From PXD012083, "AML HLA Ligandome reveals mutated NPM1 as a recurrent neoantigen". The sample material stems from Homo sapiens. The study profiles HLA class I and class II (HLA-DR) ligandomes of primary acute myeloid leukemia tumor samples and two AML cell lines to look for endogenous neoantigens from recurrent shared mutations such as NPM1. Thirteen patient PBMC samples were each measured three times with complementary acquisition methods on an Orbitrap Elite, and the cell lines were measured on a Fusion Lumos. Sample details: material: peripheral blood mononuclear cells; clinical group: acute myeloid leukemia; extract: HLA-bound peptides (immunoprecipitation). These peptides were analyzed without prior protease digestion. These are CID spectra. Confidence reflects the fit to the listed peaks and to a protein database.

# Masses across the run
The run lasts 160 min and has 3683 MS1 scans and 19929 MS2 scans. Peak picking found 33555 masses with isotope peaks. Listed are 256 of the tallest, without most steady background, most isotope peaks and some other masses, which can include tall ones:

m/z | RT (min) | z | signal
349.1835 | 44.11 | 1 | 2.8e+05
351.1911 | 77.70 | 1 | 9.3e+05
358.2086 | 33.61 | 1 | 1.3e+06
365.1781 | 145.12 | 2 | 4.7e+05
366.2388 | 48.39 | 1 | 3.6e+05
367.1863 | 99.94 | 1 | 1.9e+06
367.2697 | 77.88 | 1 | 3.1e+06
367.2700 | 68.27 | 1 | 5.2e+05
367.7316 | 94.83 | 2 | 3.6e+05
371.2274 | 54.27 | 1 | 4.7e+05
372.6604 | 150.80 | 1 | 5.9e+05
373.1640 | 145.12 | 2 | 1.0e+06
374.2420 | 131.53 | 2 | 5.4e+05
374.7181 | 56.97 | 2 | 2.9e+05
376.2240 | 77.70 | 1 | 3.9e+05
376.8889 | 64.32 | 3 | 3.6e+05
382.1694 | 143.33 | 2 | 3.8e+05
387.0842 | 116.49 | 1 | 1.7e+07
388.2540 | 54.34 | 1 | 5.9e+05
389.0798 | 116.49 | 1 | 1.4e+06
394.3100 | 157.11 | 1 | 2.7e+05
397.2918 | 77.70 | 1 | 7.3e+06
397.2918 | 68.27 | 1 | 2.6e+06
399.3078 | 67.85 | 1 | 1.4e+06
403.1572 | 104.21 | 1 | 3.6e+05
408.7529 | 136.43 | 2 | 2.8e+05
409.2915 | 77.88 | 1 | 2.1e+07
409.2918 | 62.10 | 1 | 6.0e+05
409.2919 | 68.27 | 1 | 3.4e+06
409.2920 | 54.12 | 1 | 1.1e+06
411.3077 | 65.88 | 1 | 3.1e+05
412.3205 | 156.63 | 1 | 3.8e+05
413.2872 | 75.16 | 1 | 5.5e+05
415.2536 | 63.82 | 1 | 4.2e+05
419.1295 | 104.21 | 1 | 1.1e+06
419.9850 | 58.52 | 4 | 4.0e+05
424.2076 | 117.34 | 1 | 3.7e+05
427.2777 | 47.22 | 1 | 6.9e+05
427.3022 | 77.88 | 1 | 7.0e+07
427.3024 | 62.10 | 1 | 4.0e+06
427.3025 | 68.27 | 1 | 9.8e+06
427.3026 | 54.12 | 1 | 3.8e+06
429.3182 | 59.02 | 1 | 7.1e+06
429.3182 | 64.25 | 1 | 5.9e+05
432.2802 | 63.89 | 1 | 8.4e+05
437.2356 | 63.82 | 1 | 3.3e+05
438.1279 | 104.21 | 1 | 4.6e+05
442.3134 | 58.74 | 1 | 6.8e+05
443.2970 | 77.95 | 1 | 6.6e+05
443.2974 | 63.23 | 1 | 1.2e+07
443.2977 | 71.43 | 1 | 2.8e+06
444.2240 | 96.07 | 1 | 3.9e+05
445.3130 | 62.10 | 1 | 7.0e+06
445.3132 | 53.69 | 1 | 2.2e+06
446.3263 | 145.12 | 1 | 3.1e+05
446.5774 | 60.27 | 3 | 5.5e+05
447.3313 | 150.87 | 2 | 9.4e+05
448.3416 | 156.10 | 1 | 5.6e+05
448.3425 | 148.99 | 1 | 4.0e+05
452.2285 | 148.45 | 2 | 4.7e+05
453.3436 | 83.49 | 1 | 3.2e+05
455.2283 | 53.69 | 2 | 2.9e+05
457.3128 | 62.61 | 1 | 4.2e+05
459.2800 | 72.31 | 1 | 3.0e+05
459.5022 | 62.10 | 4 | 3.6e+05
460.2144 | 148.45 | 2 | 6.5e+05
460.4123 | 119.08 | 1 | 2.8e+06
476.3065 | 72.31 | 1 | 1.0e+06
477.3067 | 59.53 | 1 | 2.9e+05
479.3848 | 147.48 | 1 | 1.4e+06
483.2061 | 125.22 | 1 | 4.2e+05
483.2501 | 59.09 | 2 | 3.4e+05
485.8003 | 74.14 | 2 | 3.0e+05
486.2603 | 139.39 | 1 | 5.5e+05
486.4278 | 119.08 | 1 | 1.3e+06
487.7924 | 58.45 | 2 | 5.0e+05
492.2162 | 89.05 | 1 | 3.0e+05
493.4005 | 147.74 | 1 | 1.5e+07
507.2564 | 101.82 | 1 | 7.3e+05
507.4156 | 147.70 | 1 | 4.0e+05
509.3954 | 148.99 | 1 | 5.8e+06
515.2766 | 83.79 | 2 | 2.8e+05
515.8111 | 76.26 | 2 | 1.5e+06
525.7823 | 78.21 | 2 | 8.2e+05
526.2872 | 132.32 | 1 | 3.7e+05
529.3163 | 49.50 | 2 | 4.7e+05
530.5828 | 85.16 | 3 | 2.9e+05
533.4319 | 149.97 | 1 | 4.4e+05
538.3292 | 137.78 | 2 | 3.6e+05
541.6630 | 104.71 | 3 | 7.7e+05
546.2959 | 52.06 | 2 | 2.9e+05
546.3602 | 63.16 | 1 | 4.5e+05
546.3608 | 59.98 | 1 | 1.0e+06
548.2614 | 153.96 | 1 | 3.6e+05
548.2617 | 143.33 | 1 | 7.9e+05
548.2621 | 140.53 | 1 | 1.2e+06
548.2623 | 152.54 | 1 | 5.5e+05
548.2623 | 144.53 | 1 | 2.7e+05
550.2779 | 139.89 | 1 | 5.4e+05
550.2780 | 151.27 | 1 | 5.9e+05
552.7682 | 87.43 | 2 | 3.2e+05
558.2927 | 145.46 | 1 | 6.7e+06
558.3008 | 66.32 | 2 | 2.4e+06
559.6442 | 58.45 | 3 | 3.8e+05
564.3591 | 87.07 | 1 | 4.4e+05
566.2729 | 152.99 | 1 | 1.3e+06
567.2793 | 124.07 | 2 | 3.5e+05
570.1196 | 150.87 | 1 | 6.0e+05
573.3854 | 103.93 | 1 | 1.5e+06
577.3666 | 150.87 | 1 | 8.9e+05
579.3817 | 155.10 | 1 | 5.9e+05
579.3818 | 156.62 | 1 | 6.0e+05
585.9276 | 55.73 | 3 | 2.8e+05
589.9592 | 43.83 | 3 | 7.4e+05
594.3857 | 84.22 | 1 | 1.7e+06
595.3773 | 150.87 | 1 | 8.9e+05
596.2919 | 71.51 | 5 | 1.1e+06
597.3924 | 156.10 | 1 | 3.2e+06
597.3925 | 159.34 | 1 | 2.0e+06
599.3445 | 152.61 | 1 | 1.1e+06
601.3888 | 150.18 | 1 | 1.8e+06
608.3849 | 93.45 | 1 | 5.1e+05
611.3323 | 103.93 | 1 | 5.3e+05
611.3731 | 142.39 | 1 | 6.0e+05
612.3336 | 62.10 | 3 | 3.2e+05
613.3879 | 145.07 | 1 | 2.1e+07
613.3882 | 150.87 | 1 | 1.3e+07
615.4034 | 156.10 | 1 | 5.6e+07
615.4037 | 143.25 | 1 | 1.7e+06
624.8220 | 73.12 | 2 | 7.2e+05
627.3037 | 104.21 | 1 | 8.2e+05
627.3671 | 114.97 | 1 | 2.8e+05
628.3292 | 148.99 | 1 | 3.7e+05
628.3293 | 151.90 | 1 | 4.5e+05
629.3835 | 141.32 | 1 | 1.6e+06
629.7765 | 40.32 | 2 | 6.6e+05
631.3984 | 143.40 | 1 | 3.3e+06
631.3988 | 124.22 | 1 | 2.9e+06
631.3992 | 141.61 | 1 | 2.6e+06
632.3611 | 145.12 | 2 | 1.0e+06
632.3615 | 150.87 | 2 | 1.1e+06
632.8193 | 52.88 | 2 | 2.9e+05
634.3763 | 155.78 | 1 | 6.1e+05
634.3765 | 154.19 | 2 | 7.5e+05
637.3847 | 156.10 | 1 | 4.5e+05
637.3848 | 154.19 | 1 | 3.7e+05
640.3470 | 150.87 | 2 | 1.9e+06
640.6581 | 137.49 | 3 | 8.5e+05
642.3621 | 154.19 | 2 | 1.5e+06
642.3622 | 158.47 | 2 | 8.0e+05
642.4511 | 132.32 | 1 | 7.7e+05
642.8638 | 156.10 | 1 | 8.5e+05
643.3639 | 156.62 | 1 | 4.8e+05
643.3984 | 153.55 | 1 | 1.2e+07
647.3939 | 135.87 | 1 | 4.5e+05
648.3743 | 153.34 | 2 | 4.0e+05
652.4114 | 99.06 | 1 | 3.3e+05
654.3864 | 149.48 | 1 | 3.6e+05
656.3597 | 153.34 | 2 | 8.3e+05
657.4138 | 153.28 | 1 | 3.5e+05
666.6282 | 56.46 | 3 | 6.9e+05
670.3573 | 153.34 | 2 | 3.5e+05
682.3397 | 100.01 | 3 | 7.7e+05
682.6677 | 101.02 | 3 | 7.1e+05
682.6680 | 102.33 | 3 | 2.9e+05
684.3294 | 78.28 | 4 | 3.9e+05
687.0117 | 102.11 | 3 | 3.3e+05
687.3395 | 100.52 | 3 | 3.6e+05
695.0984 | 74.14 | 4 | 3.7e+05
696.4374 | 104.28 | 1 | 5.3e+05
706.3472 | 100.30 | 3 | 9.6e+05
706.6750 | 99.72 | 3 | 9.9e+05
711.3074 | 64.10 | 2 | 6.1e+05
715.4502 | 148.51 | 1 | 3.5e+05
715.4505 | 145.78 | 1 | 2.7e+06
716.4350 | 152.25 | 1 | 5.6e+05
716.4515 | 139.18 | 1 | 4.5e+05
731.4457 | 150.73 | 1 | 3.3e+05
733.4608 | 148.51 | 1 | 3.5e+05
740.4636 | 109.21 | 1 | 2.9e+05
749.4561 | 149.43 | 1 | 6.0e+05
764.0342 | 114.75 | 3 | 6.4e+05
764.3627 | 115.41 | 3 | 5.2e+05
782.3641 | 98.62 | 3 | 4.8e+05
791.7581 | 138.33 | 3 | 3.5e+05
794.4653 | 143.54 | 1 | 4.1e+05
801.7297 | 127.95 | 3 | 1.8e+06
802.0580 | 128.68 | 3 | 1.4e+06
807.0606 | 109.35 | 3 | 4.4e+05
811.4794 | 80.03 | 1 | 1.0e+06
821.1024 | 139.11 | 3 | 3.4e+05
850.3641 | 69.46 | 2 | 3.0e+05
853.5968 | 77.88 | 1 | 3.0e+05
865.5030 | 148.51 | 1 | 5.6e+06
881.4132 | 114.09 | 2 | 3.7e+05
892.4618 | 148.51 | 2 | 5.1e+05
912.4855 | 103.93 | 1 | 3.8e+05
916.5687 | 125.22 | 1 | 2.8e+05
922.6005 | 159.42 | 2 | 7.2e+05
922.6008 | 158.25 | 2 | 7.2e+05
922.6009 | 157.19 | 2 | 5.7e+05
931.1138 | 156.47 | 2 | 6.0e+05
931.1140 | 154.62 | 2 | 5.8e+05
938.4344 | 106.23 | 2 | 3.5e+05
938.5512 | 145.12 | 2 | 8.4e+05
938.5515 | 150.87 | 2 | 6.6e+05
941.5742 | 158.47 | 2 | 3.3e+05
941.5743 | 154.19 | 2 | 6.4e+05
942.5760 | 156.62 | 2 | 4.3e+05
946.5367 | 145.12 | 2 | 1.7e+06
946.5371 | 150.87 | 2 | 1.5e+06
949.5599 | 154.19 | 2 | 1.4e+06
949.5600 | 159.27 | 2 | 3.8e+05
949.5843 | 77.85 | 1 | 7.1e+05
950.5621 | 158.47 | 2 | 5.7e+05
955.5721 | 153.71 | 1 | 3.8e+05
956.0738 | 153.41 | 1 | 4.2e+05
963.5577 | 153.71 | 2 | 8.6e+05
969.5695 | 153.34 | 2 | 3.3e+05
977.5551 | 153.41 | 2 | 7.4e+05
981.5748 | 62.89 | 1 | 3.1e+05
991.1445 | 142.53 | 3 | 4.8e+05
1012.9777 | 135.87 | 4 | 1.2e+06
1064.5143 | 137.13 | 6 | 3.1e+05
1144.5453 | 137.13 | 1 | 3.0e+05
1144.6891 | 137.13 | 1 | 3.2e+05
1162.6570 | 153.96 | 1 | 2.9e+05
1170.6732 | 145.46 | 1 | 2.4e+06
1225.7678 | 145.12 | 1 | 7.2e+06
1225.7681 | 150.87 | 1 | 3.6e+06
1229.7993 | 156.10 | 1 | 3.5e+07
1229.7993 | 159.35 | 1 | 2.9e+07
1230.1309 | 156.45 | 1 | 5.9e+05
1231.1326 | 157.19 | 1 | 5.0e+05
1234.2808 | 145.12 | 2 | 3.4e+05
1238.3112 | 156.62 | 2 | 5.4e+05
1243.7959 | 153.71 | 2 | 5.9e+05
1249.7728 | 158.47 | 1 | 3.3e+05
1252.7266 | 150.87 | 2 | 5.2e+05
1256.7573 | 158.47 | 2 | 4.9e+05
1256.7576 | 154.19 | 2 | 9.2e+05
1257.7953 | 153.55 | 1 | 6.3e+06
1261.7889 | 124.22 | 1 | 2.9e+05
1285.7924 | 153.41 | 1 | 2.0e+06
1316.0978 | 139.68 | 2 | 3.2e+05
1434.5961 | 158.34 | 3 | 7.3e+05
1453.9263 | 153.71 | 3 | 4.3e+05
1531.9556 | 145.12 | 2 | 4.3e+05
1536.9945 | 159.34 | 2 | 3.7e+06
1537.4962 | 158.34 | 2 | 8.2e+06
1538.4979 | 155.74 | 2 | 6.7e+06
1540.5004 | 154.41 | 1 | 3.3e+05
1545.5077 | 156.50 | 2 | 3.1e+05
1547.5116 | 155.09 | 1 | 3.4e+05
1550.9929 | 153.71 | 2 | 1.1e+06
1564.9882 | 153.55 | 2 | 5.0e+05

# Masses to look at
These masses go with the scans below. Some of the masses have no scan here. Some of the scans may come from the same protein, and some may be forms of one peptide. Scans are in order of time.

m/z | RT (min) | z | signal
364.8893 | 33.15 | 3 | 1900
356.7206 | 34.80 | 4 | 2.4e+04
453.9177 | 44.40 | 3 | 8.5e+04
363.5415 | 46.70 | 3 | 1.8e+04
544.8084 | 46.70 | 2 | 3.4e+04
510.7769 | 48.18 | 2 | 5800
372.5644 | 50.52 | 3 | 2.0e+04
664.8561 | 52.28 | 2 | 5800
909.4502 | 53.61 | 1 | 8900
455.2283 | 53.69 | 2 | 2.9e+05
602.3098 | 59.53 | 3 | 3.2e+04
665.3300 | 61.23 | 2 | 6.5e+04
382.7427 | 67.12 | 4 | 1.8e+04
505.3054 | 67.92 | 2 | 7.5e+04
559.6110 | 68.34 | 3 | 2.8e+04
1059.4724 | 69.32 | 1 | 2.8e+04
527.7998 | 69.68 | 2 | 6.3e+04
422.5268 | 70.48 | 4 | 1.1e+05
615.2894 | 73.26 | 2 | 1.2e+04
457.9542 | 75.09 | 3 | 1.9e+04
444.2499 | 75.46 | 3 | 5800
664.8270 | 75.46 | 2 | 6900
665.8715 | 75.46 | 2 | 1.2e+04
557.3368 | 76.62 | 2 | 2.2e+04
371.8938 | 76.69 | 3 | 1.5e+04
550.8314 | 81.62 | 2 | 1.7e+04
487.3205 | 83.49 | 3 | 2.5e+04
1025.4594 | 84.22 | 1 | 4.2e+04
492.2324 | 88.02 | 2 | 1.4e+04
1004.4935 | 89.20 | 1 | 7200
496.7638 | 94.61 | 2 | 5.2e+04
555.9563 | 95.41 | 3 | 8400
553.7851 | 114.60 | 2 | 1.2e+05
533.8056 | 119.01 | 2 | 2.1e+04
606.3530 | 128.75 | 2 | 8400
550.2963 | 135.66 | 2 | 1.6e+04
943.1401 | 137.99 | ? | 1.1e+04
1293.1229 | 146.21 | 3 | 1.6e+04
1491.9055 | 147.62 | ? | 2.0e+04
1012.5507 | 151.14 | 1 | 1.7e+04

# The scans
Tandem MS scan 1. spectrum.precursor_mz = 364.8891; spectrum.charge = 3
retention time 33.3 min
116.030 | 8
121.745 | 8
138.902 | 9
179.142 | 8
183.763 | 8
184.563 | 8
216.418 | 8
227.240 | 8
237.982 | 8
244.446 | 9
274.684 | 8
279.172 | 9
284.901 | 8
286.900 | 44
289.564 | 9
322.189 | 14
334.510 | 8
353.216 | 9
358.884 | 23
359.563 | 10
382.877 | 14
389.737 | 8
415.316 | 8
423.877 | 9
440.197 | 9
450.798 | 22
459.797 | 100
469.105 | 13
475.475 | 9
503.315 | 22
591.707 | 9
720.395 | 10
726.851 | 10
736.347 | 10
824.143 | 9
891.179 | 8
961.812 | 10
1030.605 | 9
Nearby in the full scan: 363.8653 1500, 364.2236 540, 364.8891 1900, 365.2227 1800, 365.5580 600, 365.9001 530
Fragment annotation: no ion series assigned
Matches: not identified

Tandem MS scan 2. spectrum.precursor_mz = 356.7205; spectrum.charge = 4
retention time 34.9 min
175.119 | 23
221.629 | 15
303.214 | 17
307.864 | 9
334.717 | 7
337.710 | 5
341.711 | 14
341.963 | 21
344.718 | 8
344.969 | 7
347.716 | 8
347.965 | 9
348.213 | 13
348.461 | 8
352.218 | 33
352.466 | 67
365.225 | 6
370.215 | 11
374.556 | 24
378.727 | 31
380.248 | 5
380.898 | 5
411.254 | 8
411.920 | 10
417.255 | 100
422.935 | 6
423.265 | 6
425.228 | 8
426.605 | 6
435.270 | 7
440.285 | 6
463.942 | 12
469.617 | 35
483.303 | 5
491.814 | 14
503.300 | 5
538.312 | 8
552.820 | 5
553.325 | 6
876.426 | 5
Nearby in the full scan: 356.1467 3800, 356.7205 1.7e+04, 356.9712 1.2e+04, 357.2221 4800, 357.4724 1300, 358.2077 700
Fragment annotation: 175.119 y_1, 221.629 b_3^2, 303.214 y_2, 307.864 b_7^3, 334.717 b_5^2, 352.218 prec-H2O^4, 352.466 prec-NH3^4, 370.215 y_6-NH3^2, 374.556 b_9^3, 378.727 y_6^2, 380.248 y_9^3, 417.255 b_10^3, 425.228 b_3-NH3, 435.270 y_7^2, 483.303 y_8-NH3^2, 491.814 y_8^2, 503.300 y_4, 538.312 b_4-NH3, 552.820 b_9-NH3^2, 553.325 b_9-NH3^2 13C
Matches:
1. [Acetyl]-SRRLLPRAEKR 99%
Protein: Heterogeneous nuclear ribonucleoprotein L (HNRNPL, P14866)

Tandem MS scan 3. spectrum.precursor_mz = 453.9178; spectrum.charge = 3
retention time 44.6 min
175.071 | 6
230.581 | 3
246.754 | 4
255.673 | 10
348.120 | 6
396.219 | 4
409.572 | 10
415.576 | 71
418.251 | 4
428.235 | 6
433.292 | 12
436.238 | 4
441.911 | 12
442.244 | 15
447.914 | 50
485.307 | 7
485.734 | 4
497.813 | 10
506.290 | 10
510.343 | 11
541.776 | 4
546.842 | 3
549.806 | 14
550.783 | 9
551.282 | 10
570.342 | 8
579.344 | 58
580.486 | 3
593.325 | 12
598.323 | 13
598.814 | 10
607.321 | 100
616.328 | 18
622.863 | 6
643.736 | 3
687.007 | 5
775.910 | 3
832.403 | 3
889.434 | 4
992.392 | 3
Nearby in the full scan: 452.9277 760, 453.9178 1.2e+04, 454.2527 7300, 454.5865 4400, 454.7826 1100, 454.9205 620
Fragment annotation: 175.071 a_2, 255.673 y_4^2, 348.120 b_3-H2O, 415.576 y_10^3, 433.292 y_7^2, 447.914 prec-H2O^3, 497.813 y_8^2, 510.343 y_4, 541.776 b_9-H2O^2, 550.783 b_9^2, 551.282 b_9^2 13C, 570.342 y_9-H2O^2, 579.344 y_9^2, 598.323 b_10-H2O^2, 598.814 b_10-NH3^2, 607.321 b_10^2, 622.863 y_10^2, 832.403 b_7-H2O
Matches:
1. DSYERAKHILK 99%
Protein: ATP-dependent zinc metalloprotease YME1L1 (YME1L1, Q96TA2)

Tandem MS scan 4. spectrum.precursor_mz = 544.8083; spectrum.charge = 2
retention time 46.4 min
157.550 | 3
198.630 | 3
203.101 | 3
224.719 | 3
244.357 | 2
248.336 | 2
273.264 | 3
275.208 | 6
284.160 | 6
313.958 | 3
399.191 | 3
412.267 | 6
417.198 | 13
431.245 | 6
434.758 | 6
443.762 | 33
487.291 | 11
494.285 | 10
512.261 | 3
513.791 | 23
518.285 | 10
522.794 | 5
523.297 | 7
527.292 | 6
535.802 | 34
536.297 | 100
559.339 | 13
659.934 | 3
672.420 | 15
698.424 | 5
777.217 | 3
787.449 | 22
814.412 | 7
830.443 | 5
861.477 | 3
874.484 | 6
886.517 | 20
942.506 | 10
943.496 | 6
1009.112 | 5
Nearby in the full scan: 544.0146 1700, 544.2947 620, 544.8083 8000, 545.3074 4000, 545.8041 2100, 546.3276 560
Fragment annotation: 203.101 b_2, 275.208 y_2, 284.160 b_3-H2O, 399.191 b_4-H2O, 412.267 y_3, 417.198 b_4, 434.758 y_7-H2O^2, 443.762 y_7^2, 494.285 y_8^2, 535.802 prec-H2O^2, 536.297 prec-NH3^2, 559.339 y_4, 672.420 y_5, 787.449 y_6, 814.412 b_7, 886.517 y_7, 942.506 b_8
Matches:
1. TTVDIFHKK 99%
Protein: MIT domain-containing protein 1 (MITD1, Q8WV92)

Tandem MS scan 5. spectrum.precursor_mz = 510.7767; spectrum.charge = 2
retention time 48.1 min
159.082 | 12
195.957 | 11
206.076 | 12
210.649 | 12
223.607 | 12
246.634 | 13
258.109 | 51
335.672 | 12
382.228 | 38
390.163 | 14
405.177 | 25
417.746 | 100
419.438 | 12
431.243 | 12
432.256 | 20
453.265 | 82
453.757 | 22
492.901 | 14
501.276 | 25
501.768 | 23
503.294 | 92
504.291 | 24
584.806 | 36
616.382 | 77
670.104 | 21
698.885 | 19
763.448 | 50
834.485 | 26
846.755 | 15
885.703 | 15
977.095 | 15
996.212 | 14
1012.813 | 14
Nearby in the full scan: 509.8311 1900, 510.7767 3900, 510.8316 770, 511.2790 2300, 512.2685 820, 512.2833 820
Fragment annotation: 258.109 b_3, 382.228 y_6^2, 405.177 b_4, 417.746 y_7^2, 432.256 y_3, 453.265 y_8^2, 501.768 prec-H2O^2, 503.294 y_4, 616.382 y_5, 763.448 y_6, 834.485 y_7
Matches:
1. DAAFLAREK 99%
Protein: Erlin-2 (ERLIN2, O94905) (or a close relative)

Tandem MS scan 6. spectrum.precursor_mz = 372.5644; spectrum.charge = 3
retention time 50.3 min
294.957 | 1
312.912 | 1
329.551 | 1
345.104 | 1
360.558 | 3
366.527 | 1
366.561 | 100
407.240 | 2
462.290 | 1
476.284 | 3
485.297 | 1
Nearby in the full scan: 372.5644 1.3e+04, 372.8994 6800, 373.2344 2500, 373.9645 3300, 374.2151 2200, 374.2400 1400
Fragment annotation: 329.551 y_8^3, 366.561 prec-H2O^3, 476.284 b_8-H2O^2, 485.297 b_8^2
Matches:
1. ESLKERLIK 45%
2. other 55%
Protein: Protein regulator of cytokinesis 1 (PRC1, O43663), if the peptide is right

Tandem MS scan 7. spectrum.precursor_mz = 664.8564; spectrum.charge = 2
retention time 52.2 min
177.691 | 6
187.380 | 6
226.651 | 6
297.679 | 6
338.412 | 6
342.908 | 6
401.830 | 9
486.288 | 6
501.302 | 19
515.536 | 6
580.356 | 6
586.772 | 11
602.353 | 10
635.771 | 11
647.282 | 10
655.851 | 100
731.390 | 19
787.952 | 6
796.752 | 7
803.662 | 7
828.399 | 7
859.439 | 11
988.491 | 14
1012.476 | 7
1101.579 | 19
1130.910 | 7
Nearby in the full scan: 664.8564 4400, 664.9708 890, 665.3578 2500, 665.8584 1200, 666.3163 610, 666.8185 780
Fragment annotation: 501.302 y_5, 602.353 y_6, 655.851 prec-H2O^2, 731.390 y_7, 828.399 b_7, 859.439 y_8, 988.491 y_9, 1101.579 y_10
Matches:
1. QVIEQETPVSAK 99%
Protein: ADP-ribosylation factor GTPase-activating protein 2 (ARFGAP2, Q8N6H7)

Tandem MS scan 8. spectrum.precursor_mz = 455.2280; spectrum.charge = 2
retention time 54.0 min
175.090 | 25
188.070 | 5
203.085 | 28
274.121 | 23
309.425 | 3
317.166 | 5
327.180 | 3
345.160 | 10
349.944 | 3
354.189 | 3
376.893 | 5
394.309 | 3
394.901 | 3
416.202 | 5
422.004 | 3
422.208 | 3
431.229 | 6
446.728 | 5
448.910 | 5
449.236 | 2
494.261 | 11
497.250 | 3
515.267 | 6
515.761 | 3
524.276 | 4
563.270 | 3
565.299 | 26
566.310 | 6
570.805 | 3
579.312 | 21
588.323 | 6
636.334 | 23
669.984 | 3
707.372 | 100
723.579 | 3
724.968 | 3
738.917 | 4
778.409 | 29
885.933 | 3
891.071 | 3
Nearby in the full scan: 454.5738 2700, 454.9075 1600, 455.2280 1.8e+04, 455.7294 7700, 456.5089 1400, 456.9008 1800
Fragment annotation: 175.090 a_2, 203.085 b_2, 274.121 b_3, 317.166 a_4, 345.160 b_4, 354.189 y_7^2, 494.261 y_4, 563.270 b_6, 565.299 y_5, 636.334 y_6, 707.372 y_7, 778.409 y_8
Matches:
1. MAAAAFAEK 99%
Protein: PRELI domain containing protein 3B (PRELID3B, Q9Y3B1)

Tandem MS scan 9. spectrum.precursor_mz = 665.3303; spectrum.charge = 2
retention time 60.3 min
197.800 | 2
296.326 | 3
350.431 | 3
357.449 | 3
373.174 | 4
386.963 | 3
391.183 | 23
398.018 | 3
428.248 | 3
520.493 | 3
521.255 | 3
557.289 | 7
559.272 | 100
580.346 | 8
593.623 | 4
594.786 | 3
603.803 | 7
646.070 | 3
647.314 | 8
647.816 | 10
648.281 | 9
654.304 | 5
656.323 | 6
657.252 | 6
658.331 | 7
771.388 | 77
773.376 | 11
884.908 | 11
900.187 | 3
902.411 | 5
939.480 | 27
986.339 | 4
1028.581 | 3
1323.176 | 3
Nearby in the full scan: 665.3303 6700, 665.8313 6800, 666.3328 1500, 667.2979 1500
Fragment annotation: 373.174 y_4-H2O, 391.183 y_4, 428.248 b_4, 557.289 b_5, 559.272 y_6, 603.803 b_12-H2O^2, 654.304 b_6-H2O, 656.323 prec-H2O^2, 771.388 b_7, 773.376 y_8, 902.411 y_9, 939.480 b_9
Matches:
1. ADKIEDVPAPSTS 90%
Protein: Nuclear autoantigenic sperm protein (NASP, P49321)

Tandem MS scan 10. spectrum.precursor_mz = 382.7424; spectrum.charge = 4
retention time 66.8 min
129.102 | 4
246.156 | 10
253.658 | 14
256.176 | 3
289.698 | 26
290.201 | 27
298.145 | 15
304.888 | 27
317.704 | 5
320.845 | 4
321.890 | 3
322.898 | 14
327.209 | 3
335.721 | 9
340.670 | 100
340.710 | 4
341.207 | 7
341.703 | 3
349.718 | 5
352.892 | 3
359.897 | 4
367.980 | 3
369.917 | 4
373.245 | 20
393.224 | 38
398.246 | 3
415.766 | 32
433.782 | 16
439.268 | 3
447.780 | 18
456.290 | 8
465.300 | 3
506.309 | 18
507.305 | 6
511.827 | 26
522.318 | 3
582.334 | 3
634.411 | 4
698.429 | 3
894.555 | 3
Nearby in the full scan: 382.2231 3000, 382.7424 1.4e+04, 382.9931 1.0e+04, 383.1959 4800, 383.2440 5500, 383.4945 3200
Fragment annotation: 246.156 y_2, 253.658 y_4^2, 256.176 b_2, 317.704 y_5^2, 340.710 b_6-H2O^2, 341.207 b_6-NH3^2, 349.718 b_6^2, 393.224 y_3, 398.246 b_7^2, 415.766 y_7^2, 439.268 b_8-NH3^2, 447.780 b_8^2, 465.300 y_8^2, 506.309 y_4, 511.827 b_9^2, 522.318 y_9^2, 582.334 b_5-NH3, 698.429 b_6, 894.555 b_8
Matches:
1. RVKTNVPVKLFAR 99%
Protein: RNA-binding protein Raly (RALY, Q9UKM9)

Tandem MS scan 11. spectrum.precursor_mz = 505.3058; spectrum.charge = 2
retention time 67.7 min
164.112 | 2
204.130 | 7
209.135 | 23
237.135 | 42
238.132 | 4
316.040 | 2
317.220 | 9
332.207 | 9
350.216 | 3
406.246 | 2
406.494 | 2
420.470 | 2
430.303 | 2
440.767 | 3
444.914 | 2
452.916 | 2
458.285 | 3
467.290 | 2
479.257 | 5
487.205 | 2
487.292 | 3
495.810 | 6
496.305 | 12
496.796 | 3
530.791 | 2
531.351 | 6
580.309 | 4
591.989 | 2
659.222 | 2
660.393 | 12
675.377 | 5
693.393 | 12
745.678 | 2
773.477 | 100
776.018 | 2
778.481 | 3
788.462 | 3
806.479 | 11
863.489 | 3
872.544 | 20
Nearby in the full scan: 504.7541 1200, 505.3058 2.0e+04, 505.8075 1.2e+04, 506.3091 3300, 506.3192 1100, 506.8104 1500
Fragment annotation: 237.135 b_2, 317.220 y_3, 332.207 b_3-H2O, 350.216 b_3, 430.303 y_4, 479.257 b_4, 496.305 prec-H2O^2, 496.796 prec-NH3^2, 531.351 y_5, 580.309 b_5, 660.393 y_6, 675.377 b_6-H2O, 693.393 b_6, 773.477 y_7, 778.481 a_7, 788.462 b_7-H2O, 806.479 b_7, 872.544 y_8
Matches:
1. HVIETLIGK 99%
Protein: T-complex protein 1 subunit epsilon (CCT5, P48643)

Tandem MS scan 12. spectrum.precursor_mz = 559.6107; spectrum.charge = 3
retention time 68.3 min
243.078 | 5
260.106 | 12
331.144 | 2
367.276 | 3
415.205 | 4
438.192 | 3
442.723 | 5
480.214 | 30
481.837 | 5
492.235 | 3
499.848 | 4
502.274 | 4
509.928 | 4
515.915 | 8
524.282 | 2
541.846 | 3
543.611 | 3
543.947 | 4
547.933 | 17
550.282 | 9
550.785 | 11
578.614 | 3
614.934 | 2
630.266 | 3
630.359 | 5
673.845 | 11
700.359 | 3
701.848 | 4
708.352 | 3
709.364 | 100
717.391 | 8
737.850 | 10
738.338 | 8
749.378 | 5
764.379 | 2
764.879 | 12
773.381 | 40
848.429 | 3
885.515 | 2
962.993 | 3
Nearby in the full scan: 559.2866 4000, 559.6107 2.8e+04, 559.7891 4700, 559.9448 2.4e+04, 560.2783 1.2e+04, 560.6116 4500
Fragment annotation: 243.078 b_2-NH3, 260.106 b_2, 331.144 b_3, 415.205 b_8^2, 524.282 y_10^2, 630.266 b_6, 630.359 y_6, 673.845 y_13^2, 700.359 y_7-NH3, 709.364 y_14^2, 717.391 y_7, 737.850 b_14^2, 764.379 y_15-H2O^2, 764.879 y_15-NH3^2, 848.429 y_8
Matches:
1. MQANNAKAMSARAEAI 99%
Protein: Large ribosomal subunit protein eL29 (RPL29, P47914)

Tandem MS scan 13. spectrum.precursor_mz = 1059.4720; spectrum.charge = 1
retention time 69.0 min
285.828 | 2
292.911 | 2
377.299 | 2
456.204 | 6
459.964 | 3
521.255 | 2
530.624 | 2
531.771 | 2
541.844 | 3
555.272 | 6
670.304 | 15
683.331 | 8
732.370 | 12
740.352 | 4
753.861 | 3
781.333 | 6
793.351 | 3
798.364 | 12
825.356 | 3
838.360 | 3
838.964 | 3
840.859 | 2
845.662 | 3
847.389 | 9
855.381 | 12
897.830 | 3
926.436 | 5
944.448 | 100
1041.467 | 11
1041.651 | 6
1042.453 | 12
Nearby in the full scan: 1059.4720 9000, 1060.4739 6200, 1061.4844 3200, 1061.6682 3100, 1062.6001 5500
Fragment annotation: 456.204 b_4, 670.304 b_6, 683.331 PDKDVQ internal, 732.370 y_6, 781.333 b_7-NH3, 798.364 b_7, 838.360 b_8-NH3, 847.389 y_7, 855.381 b_8, 926.436 y_8-H2O, 944.448 y_8, 1041.467 prec-H2O, 1042.453 prec-NH3
Matches:
1. DPDKDVQGW 98%
Protein: Serine/threonine-protein phosphatase PP1-alpha catalytic subunit (PPP1CA, P62136) (or a close relative)

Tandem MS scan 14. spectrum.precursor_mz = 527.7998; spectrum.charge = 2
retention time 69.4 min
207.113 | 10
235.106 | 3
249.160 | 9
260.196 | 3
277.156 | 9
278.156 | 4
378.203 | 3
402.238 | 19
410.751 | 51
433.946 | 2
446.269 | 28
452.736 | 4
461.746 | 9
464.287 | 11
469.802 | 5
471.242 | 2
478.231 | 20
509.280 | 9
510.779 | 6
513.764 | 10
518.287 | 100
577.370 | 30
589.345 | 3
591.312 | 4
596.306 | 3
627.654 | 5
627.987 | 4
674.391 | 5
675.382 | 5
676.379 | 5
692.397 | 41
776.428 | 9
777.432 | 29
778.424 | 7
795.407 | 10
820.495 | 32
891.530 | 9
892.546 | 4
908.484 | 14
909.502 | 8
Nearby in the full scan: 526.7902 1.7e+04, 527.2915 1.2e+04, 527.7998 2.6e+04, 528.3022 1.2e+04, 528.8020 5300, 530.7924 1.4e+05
Fragment annotation: 207.113 a_2, 235.106 b_2, 260.196 y_2, 402.238 y_7-NH3^2, 410.751 y_7^2, 446.269 y_8^2, 464.287 y_4, 478.231 b_4, 577.370 y_5, 591.312 b_5, 674.391 y_6-H2O, 692.397 y_6, 795.407 b_7, 820.495 y_7, 891.530 y_8, 908.484 b_8
Matches:
1. YAKDIGFIK 99%
Protein: Small ribosomal subunit protein uS14 (RPS29, P62273)

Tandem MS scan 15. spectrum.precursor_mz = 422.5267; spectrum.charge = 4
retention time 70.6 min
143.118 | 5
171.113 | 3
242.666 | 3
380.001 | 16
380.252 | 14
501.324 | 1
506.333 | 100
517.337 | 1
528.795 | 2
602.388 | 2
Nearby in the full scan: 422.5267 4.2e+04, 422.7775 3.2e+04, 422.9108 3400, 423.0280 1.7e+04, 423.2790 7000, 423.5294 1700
Fragment annotation: 143.118 a_2, 171.113 b_2, 242.666 y_4^2, 380.001 y_13^4, 380.252 y_13^4 13C, 506.333 y_13^3, 602.388 b_11^2
Matches:
1. AVPVKRPRVTVPLVR 60%
2. other 40%
Protein: RNA-binding protein Raly (RALY, Q9UKM9), if the peptide is right

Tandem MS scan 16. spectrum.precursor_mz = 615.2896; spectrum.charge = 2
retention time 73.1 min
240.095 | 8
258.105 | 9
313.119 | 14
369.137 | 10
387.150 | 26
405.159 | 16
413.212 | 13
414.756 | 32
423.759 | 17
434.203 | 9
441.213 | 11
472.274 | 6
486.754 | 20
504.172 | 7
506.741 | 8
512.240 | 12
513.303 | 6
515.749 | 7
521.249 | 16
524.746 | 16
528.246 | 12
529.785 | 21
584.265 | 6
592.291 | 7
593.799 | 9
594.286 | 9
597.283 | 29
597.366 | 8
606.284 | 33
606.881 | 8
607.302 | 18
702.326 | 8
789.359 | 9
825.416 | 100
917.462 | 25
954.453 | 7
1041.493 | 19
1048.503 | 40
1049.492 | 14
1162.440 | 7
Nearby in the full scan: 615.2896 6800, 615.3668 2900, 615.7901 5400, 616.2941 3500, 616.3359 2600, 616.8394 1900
Fragment annotation: 258.105 b_3-H2O, 313.119 y_2, 387.150 b_4-H2O, 405.159 b_4, 413.212 y_7^2, 434.203 SSKM internal, 441.213 y_3, 512.240 y_9-H2O^2, 513.303 PLSSK internal, 515.749 b_10-H2O^2, 521.249 y_9^2, 524.746 b_10^2, 528.246 y_4, 597.283 b_6-H2O, 606.284 prec-H2O^2, 702.326 b_7, 789.359 b_8, 825.416 y_7, 917.462 b_9, 954.453 y_8, 1041.493 y_9, 1048.503 b_10
Matches:
1. STSEPLSSKMY 99%
Protein: Leukosialin (SPN, P16150)

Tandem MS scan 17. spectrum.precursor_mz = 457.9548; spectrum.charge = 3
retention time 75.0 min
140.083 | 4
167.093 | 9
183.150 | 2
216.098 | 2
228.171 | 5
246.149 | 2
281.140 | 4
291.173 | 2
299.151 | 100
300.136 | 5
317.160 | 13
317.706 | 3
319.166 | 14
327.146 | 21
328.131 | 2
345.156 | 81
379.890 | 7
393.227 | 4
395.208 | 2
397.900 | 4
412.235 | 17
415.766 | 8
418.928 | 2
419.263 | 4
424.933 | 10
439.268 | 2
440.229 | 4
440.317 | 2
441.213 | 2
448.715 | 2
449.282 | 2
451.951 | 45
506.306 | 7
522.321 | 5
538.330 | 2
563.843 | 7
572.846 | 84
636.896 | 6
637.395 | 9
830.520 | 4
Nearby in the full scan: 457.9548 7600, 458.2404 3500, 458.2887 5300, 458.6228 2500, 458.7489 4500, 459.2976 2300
Compared with scan 10, this peptide measures about 156.10 Da lighter. The peaks in common include scan 10's y_3, y_4, y_5^2, y_7^2 and y_9^2.
Fragment annotation: 228.171 b_2, 317.706 y_5^2, 393.227 y_3, 415.766 y_7^2, 424.933 y_11^3, 451.951 prec-H2O^3, 506.306 y_4, 522.321 y_9^2, 563.843 b_10^2, 572.846 y_10^2, 636.896 y_11^2, 637.395 y_11^2 13C, 830.520 y_7
Matches:
1. VKTNVPVKLFAR 99%
Protein: RNA-binding protein Raly (RALY, Q9UKM9)

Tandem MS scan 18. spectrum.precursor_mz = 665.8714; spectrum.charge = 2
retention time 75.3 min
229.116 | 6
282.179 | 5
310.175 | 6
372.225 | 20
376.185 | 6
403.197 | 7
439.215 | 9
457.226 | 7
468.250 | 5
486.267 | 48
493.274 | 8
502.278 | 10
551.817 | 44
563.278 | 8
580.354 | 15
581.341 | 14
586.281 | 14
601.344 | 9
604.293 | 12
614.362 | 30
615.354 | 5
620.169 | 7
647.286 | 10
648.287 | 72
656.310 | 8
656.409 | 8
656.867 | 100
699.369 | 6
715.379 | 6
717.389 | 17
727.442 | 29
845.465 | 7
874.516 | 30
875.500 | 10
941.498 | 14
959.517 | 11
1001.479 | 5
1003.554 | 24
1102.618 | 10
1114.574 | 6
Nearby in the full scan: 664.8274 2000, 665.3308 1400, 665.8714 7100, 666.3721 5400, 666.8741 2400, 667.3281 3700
Fragment annotation: 229.116 b_2, 310.175 b_3-H2O, 372.225 y_3, 376.185 VEF internal, 439.215 b_4-H2O, 457.226 b_4, 486.267 y_4, 493.274 y_8-H2O^2, 502.278 y_8^2, 551.817 y_9^2, 586.281 b_5-H2O, 601.344 y_10^2, 604.293 b_5, 614.362 y_5, 656.867 prec-H2O^2, 699.369 b_6-H2O, 717.389 b_6, 727.442 y_6, 845.465 b_7, 874.516 y_7, 941.498 b_8-H2O, 959.517 b_8, 1003.554 y_8, 1102.618 y_9
Matches:
1. EVVEFLKNPQK 99%
Protein: ATP-dependent zinc metalloprotease YME1L1 (YME1L1, Q96TA2)

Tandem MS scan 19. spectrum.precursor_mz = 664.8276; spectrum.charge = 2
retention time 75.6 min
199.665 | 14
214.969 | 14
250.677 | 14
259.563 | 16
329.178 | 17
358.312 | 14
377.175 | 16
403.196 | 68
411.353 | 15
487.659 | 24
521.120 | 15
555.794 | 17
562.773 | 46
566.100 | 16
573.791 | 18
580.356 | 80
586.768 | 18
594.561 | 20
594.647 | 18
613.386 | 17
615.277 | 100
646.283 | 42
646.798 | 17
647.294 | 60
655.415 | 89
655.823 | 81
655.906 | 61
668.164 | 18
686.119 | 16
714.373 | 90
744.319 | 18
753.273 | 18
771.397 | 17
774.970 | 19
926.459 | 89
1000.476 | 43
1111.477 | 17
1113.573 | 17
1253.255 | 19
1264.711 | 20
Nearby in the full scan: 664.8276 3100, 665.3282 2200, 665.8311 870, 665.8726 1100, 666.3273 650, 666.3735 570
Fragment annotation: 329.178 b_3, 403.196 y_3, 562.773 b_10^2, 615.277 y_5, 655.823 prec-H2O^2, 714.373 b_6, 744.319 y_6, 926.459 b_8, 1000.476 y_8, 1113.573 y_9
Matches:
1. SQIKQEPDPTW 99%
Protein: General transcription factor II-I (GTF2I, P78347)

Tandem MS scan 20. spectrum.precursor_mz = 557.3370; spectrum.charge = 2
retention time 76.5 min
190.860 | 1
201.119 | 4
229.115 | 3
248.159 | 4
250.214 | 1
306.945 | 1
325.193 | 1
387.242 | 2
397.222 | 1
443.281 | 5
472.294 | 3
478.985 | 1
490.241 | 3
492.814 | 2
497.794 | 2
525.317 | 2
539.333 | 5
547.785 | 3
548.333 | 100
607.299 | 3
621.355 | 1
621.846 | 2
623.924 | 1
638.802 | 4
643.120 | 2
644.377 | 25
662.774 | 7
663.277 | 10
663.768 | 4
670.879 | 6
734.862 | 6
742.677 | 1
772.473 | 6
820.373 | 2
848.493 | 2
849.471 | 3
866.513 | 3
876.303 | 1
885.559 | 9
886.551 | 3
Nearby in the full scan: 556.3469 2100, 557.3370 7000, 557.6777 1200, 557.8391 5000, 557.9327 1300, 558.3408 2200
Fragment annotation: 201.119 a_2, 229.115 b_2, 248.159 y_2, 397.222 PWI internal, 443.281 y_7^2, 492.814 y_8^2, 525.317 IKPW internal, 548.333 prec-H2O^2, 644.377 y_5, 772.473 y_6, 848.493 b_7-H2O, 866.513 b_7, 885.559 y_7
Matches:
1. EVIKPWITK 99%
Protein: Serine/arginine repetitive matrix protein 1 (SRRM1, Q8IYB3)

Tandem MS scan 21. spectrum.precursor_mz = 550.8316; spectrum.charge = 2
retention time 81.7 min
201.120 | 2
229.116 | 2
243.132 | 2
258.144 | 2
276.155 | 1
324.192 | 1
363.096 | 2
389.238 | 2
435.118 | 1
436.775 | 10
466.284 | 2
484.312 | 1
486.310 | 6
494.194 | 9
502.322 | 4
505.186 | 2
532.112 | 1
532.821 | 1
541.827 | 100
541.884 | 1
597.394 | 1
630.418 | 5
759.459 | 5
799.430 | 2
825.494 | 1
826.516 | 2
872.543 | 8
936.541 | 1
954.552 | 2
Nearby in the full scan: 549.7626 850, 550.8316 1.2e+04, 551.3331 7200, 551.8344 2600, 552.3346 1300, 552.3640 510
Fragment annotation: 201.120 a_2, 229.116 b_2, 243.132 LE internal, 258.144 y_2-H2O, 276.155 y_2, 324.192 b_3-H2O, 389.238 y_3, 436.775 y_7^2, 484.312 y_4-H2O, 486.310 y_8^2, 502.322 y_4, 541.827 prec-H2O^2, 630.418 y_5, 759.459 y_6, 872.543 y_7, 936.541 b_8-H2O, 954.552 b_8
Matches:
1. EVLEKLIEK 99%
Protein: Dolichol-phosphate mannosyltransferase subunit 1 (DPM1, O60762)

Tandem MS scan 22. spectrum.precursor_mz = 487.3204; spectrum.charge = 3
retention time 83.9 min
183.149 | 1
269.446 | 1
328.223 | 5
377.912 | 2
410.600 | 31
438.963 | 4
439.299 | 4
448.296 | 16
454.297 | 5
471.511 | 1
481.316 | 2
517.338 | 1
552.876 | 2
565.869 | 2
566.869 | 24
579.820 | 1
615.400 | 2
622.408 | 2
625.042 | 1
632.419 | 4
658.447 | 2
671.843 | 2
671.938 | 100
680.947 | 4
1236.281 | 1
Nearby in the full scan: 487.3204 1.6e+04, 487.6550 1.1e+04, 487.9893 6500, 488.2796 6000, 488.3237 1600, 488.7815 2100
Fragment annotation: 328.223 y_3, 454.297 y_12^3, 481.316 prec-H2O^3, 517.338 b_9^2, 566.869 b_10^2, 615.400 b_11^2, 632.419 y_11^2, 671.938 b_12^2, 680.947 y_12^2
Matches:
1. VPVKRPRVTVPLV 99%
Protein: RNA-binding protein Raly (RALY, Q9UKM9)

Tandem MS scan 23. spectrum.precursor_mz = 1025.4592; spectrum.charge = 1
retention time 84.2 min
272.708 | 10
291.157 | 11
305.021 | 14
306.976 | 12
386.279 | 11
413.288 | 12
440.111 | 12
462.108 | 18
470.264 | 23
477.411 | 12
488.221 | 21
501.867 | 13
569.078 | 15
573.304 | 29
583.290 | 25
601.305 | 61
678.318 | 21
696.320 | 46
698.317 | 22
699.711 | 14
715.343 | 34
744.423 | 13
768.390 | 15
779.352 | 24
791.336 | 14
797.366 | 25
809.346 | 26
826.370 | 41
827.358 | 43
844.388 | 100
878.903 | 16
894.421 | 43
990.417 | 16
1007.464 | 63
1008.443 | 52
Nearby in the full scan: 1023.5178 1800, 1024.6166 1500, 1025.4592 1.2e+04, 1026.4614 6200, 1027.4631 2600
Fragment annotation: 470.264 PTTGI internal, 488.221 b_5, 573.304 a_6, 583.290 b_6-H2O, 601.305 b_6, 678.318 y_6-H2O, 696.320 y_6, 698.317 b_7-NH3, 715.343 b_7, 779.352 y_7-H2O, 797.366 y_7, 826.370 b_8-H2O, 827.358 b_8-NH3, 844.388 b_8, 894.421 y_8, 1007.464 prec-H2O, 1008.443 prec-NH3
Matches:
1. MPTTGINEY 99%
Protein: Guanine nucleotide-binding protein subunit alpha-15 (GNA15, P30679)

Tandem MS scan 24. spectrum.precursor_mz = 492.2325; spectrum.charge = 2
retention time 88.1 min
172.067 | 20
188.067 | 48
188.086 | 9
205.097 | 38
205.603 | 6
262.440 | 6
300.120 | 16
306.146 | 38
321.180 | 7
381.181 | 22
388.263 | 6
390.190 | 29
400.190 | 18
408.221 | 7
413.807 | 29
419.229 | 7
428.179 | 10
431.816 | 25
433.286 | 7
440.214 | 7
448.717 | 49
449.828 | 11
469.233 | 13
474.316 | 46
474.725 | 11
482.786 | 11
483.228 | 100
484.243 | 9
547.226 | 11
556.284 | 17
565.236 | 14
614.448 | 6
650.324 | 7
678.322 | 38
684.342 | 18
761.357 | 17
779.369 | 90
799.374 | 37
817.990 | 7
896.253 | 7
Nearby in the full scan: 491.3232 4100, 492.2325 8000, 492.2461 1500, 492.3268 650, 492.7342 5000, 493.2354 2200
Fragment annotation: 205.097 y_1, 300.120 b_3, 306.146 y_2, 381.181 b_8-H2O^2, 390.190 b_8^2, 400.190 y_7^2, 419.229 y_3, 428.179 b_5, 448.717 y_8^2, 483.228 prec-H2O^2, 547.226 b_6-H2O, 556.284 y_4, 565.236 b_6, 650.324 a_7, 678.322 b_7, 684.342 y_6, 761.357 b_8-H2O, 779.369 b_8, 799.374 y_7
Matches:
1. SPDGAHLTW 99%
Protein: Host cell factor 1 (HCFC1, P51610)

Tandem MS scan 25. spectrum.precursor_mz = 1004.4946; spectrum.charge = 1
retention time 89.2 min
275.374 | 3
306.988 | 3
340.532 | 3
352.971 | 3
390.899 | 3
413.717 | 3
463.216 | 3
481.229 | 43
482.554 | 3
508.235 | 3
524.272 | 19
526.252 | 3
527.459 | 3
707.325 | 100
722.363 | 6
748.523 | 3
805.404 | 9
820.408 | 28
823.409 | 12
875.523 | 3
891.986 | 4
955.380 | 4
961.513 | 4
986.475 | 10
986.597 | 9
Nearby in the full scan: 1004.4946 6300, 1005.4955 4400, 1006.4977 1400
Fragment annotation: 463.216 y_4-H2O, 481.229 y_4, 524.272 b_5, 526.252 PEPTT internal, 707.325 y_6, 805.404 b_8-H2O, 820.408 y_7, 986.475 prec-H2O
Matches:
1. SPLPEPTTY 99%
Protein: Leukosialin (SPN, P16150)

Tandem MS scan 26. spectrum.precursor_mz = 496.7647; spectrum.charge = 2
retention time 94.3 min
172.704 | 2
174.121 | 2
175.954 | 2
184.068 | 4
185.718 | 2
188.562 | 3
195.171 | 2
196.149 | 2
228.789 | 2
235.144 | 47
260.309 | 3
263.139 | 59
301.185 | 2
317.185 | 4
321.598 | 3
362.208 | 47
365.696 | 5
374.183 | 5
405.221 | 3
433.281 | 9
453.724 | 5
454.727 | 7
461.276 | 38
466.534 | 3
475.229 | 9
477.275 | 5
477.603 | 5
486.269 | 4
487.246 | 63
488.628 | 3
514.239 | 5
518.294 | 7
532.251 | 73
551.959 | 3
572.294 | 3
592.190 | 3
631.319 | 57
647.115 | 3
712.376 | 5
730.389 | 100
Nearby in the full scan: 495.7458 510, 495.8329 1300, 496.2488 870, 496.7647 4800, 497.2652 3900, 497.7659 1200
Fragment annotation: 235.144 a_2, 263.139 b_2, 362.208 b_3, 365.696 y_7^2, 374.183 y_3, 405.221 b_8-H2O^2, 433.281 a_4, 461.276 b_4, 475.229 y_4, 514.239 y_5-H2O, 518.294 b_5, 532.251 y_5, 631.319 y_6, 712.376 y_7-H2O, 730.389 y_7
Matches:
1. VYVVGTAHF 99%
Protein: TraB domain-containing protein (TRABD, Q9H4I3)

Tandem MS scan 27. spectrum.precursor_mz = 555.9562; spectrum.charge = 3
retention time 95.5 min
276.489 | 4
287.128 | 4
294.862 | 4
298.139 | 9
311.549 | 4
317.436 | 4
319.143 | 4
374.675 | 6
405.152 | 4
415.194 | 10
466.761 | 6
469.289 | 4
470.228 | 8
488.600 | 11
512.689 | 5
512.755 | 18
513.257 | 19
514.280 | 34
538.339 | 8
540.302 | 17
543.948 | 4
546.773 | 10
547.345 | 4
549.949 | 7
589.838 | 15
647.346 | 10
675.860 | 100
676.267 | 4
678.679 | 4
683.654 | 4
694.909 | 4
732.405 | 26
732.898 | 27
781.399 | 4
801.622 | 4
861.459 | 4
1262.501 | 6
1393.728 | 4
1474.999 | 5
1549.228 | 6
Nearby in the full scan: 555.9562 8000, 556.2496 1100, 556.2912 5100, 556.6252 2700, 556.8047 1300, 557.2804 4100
Fragment annotation: 298.139 b_3-H2O, 466.761 y_8^2, 540.302 y_9^2, 549.949 prec-H2O^3, 589.838 y_10^2, 647.346 y_11^2, 675.860 y_12^2, 732.405 y_13^2
Matches:
1. DSLGDVFLDSGRKTR 90%
Protein: Nuclear mitotic apparatus protein 1 (NUMA1, Q14980)

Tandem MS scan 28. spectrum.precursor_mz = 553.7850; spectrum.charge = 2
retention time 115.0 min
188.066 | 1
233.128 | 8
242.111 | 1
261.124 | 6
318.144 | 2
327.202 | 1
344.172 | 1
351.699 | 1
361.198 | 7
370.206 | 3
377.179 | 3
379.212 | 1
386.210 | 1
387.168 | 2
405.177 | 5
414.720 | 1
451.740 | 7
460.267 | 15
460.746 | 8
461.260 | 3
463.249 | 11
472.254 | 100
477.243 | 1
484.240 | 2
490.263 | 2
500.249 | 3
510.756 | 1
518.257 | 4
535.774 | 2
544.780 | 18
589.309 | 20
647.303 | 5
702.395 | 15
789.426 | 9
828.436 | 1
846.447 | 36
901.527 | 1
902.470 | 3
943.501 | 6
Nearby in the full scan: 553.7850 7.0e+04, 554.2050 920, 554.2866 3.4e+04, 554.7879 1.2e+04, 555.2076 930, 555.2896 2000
Fragment annotation: 233.128 a_2, 261.124 b_2, 318.144 b_3, 344.172 y_2-NH3, 351.699 y_5^2, 361.198 y_2, 377.179 a_4, 386.210 y_6-H2O^2, 387.168 b_4-H2O, 405.177 b_4, 414.720 y_7-H2O^2, 451.740 b_8^2, 460.267 y_3, 463.249 y_8-H2O^2, 472.254 y_8^2, 484.240 PGSIE internal, 490.263 a_5, 500.249 b_5-H2O, 518.257 b_5, 544.780 prec-H2O^2, 589.309 y_4, 647.303 b_6, 702.395 y_5, 789.426 y_6, 828.436 y_7-H2O, 846.447 y_7, 902.470 b_8, 943.501 y_8
Matches:
1. YPGSIEVRW 99%
Protein: HLA class II histocompatibility antigen, DRB1 beta chain (HLA-DRB1, P01911) (or a close relative)

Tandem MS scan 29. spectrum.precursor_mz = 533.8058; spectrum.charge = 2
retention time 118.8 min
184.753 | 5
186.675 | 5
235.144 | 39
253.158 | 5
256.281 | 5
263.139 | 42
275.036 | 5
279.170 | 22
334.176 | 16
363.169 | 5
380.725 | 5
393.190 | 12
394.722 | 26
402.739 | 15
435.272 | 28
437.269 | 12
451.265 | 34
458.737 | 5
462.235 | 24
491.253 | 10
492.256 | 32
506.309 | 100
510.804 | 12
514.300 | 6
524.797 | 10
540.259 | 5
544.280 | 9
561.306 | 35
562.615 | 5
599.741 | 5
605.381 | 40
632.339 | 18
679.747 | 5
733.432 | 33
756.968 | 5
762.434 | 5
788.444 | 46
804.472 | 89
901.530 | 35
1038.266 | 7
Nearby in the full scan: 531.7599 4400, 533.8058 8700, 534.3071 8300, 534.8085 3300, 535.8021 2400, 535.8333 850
Fragment annotation: 235.144 a_2, 263.139 b_2, 279.170 y_2, 334.176 b_3, 363.169 YAQ internal, 394.722 b_7^2, 402.739 y_7^2, 435.272 y_3, 451.265 b_8^2, 462.235 b_4, 506.309 y_4, 524.797 prec-H2O^2, 544.280 b_5-NH3, 561.306 b_5, 605.381 y_5, 632.339 b_6, 733.432 y_6, 788.444 b_7, 804.472 y_7, 901.530 b_8
Matches:
1. VYAQVARLF 99%
Protein: Paired amphipathic helix protein Sin3a (SIN3A, Q96ST3)

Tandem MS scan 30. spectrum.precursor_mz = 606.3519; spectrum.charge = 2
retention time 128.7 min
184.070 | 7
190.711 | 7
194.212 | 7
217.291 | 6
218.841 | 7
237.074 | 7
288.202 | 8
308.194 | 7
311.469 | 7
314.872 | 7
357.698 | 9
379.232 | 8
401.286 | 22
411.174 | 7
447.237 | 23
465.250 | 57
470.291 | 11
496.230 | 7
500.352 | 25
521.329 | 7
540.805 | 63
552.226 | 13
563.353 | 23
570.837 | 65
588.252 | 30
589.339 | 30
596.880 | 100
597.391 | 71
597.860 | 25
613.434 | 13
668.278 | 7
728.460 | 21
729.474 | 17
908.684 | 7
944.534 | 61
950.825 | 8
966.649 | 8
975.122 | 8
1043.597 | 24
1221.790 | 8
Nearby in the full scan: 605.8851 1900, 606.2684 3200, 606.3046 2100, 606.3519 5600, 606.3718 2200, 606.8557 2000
Fragment annotation: 288.202 y_2, 401.286 y_3, 500.352 y_4, 540.805 b_10^2, 570.837 y_10^2, 613.434 y_5, 728.460 y_6, 944.534 y_8, 1043.597 y_9
Matches:
1. APVSEDLVIRL 99%
Protein: Torsin-1A-interacting protein 1 (TOR1AIP1, Q5JTV8)

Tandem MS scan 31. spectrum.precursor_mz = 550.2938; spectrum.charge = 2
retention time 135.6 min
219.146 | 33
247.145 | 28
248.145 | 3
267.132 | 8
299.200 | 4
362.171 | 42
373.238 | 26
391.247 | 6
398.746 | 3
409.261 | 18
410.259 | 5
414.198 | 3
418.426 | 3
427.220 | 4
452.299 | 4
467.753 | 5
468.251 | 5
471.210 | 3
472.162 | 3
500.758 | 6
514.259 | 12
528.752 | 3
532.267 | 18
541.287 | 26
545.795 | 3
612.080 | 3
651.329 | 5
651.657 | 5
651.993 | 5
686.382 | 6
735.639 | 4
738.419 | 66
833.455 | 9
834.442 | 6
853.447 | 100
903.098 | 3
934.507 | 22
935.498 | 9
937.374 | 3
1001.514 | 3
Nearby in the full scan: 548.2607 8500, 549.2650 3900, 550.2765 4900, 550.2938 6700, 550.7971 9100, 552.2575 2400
Fragment annotation: 219.146 a_2, 247.145 b_2, 267.132 y_2, 362.171 b_3, 414.198 y_3, 427.220 y_7^2, 467.753 b_8^2, 468.251 b_8^2 13C, 500.758 y_8^2, 541.287 prec-H2O^2, 686.382 b_6, 738.419 y_6, 833.455 b_7, 853.447 y_7, 934.507 b_8
Matches:
1. VFDPKVFTF 99%
Protein: Beta/gamma crystallin domain-containing protein 1 (CRYBG1, Q9Y4K1)

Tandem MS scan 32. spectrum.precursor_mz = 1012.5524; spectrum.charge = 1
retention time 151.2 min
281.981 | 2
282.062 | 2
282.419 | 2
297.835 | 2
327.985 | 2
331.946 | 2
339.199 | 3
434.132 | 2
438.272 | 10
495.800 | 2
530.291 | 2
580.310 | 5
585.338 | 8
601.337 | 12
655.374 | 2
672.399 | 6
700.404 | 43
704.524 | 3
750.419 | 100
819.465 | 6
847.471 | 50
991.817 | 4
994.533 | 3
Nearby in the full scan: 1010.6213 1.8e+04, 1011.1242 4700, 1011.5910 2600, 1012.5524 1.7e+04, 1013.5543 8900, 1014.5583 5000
Fragment annotation: 438.272 PGIAV internal, 585.338 PGIAVF internal, 601.337 b_6, 700.404 b_7, 750.419 y_7, 847.471 b_8, 994.533 prec-H2O
Matches:
1. VYPGIAVFF 50%
2. VYPGLAVFF 50%
These differ only by I and L, which have the same mass.
Protein: Transmembrane protein 50A (TMEM50A, O95807) (or a close relative)

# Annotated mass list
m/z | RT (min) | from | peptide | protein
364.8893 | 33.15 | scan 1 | unknown | -
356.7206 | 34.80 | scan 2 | [Acetyl]-SRRLLPRAEKR | HNRNPL
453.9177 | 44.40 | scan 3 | DSYERAKHILK | YME1L1
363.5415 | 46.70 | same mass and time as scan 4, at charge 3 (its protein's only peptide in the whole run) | TTVDIFHKK | MITD1 (rests on one peptide)
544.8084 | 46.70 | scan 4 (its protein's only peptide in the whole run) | TTVDIFHKK | MITD1 (rests on one peptide)
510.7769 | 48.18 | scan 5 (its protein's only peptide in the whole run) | DAAFLAREK | ERLIN2 (or a close relative) (rests on one peptide)
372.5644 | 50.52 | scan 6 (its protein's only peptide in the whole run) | ESLKERLIK (only a guess) | PRC1, if the peptide is right (rests on one peptide)
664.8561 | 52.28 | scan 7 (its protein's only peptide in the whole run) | QVIEQETPVSAK | ARFGAP2 (rests on one peptide)
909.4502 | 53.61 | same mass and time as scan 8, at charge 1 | MAAAAFAEK | PRELID3B
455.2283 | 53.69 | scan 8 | MAAAAFAEK | PRELID3B
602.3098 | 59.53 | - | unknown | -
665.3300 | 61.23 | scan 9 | ADKIEDVPAPSTS | NASP
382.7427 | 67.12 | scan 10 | RVKTNVPVKLFAR | RALY
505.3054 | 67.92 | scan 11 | HVIETLIGK | CCT5
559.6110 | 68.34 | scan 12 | MQANNAKAMSARAEAI | RPL29
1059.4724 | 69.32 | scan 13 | DPDKDVQGW | PPP1CA (or a close relative)
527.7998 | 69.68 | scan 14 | YAKDIGFIK | RPS29
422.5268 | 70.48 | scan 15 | AVPVKRPRVTVPLVR (uncertain) | RALY, if the peptide is right
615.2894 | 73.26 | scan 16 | STSEPLSSKMY | SPN
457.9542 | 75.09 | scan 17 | VKTNVPVKLFAR | RALY
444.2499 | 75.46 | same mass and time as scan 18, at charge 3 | EVVEFLKNPQK | YME1L1
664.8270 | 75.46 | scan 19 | SQIKQEPDPTW | GTF2I
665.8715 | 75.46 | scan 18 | EVVEFLKNPQK | YME1L1
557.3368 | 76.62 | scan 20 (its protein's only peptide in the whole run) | EVIKPWITK | SRRM1 (rests on one peptide)
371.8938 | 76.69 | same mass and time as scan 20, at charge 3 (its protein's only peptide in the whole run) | EVIKPWITK | SRRM1 (rests on one peptide)
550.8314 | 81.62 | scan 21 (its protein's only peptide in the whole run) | EVLEKLIEK | DPM1 (rests on one peptide)
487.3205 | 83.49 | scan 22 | VPVKRPRVTVPLV | RALY
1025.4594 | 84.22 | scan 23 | MPTTGINEY | GNA15
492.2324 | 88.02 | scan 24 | SPDGAHLTW | HCFC1
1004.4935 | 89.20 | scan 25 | SPLPEPTTY | SPN
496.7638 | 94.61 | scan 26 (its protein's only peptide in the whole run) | VYVVGTAHF | TRABD (rests on one peptide)
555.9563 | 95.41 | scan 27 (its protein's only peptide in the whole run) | DSLGDVFLDSGRKTR | NUMA1 (rests on one peptide)
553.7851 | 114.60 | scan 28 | YPGSIEVRW | HLA-DRB1 (or a close relative)
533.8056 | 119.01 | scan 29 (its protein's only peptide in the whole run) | VYAQVARLF | SIN3A (rests on one peptide)
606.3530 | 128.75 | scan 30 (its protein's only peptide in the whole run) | APVSEDLVIRL | TOR1AIP1 (rests on one peptide)
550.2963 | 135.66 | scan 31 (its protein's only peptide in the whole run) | VFDPKVFTF | CRYBG1 (rests on one peptide)
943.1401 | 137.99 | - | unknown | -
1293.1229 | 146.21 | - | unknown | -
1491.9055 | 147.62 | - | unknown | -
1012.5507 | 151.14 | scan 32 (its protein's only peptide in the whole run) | VYPGIAVFF (I or L uncertain) | TMEM50A (or a close relative) (rests on one peptide)

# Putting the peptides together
- Scans 3 and 18: 2 peptides of ATP-dependent zinc metalloprotease YME1L1 (YME1L1, Q96TA2). These scans cover residues 353-363 and 727-737 of its 773 residues.
- Scans 10, 17 and 22: 3 peptides of RNA-binding protein Raly (RALY, Q9UKM9). These scans cover residues 143-155 and 157-169 of its 306 residues. Scan 15 may belong here too.
- Scans 16 and 25: 2 peptides of Leukosialin (SPN, P16150). These scans cover residues 35-45 and 87-95 of its 400 residues.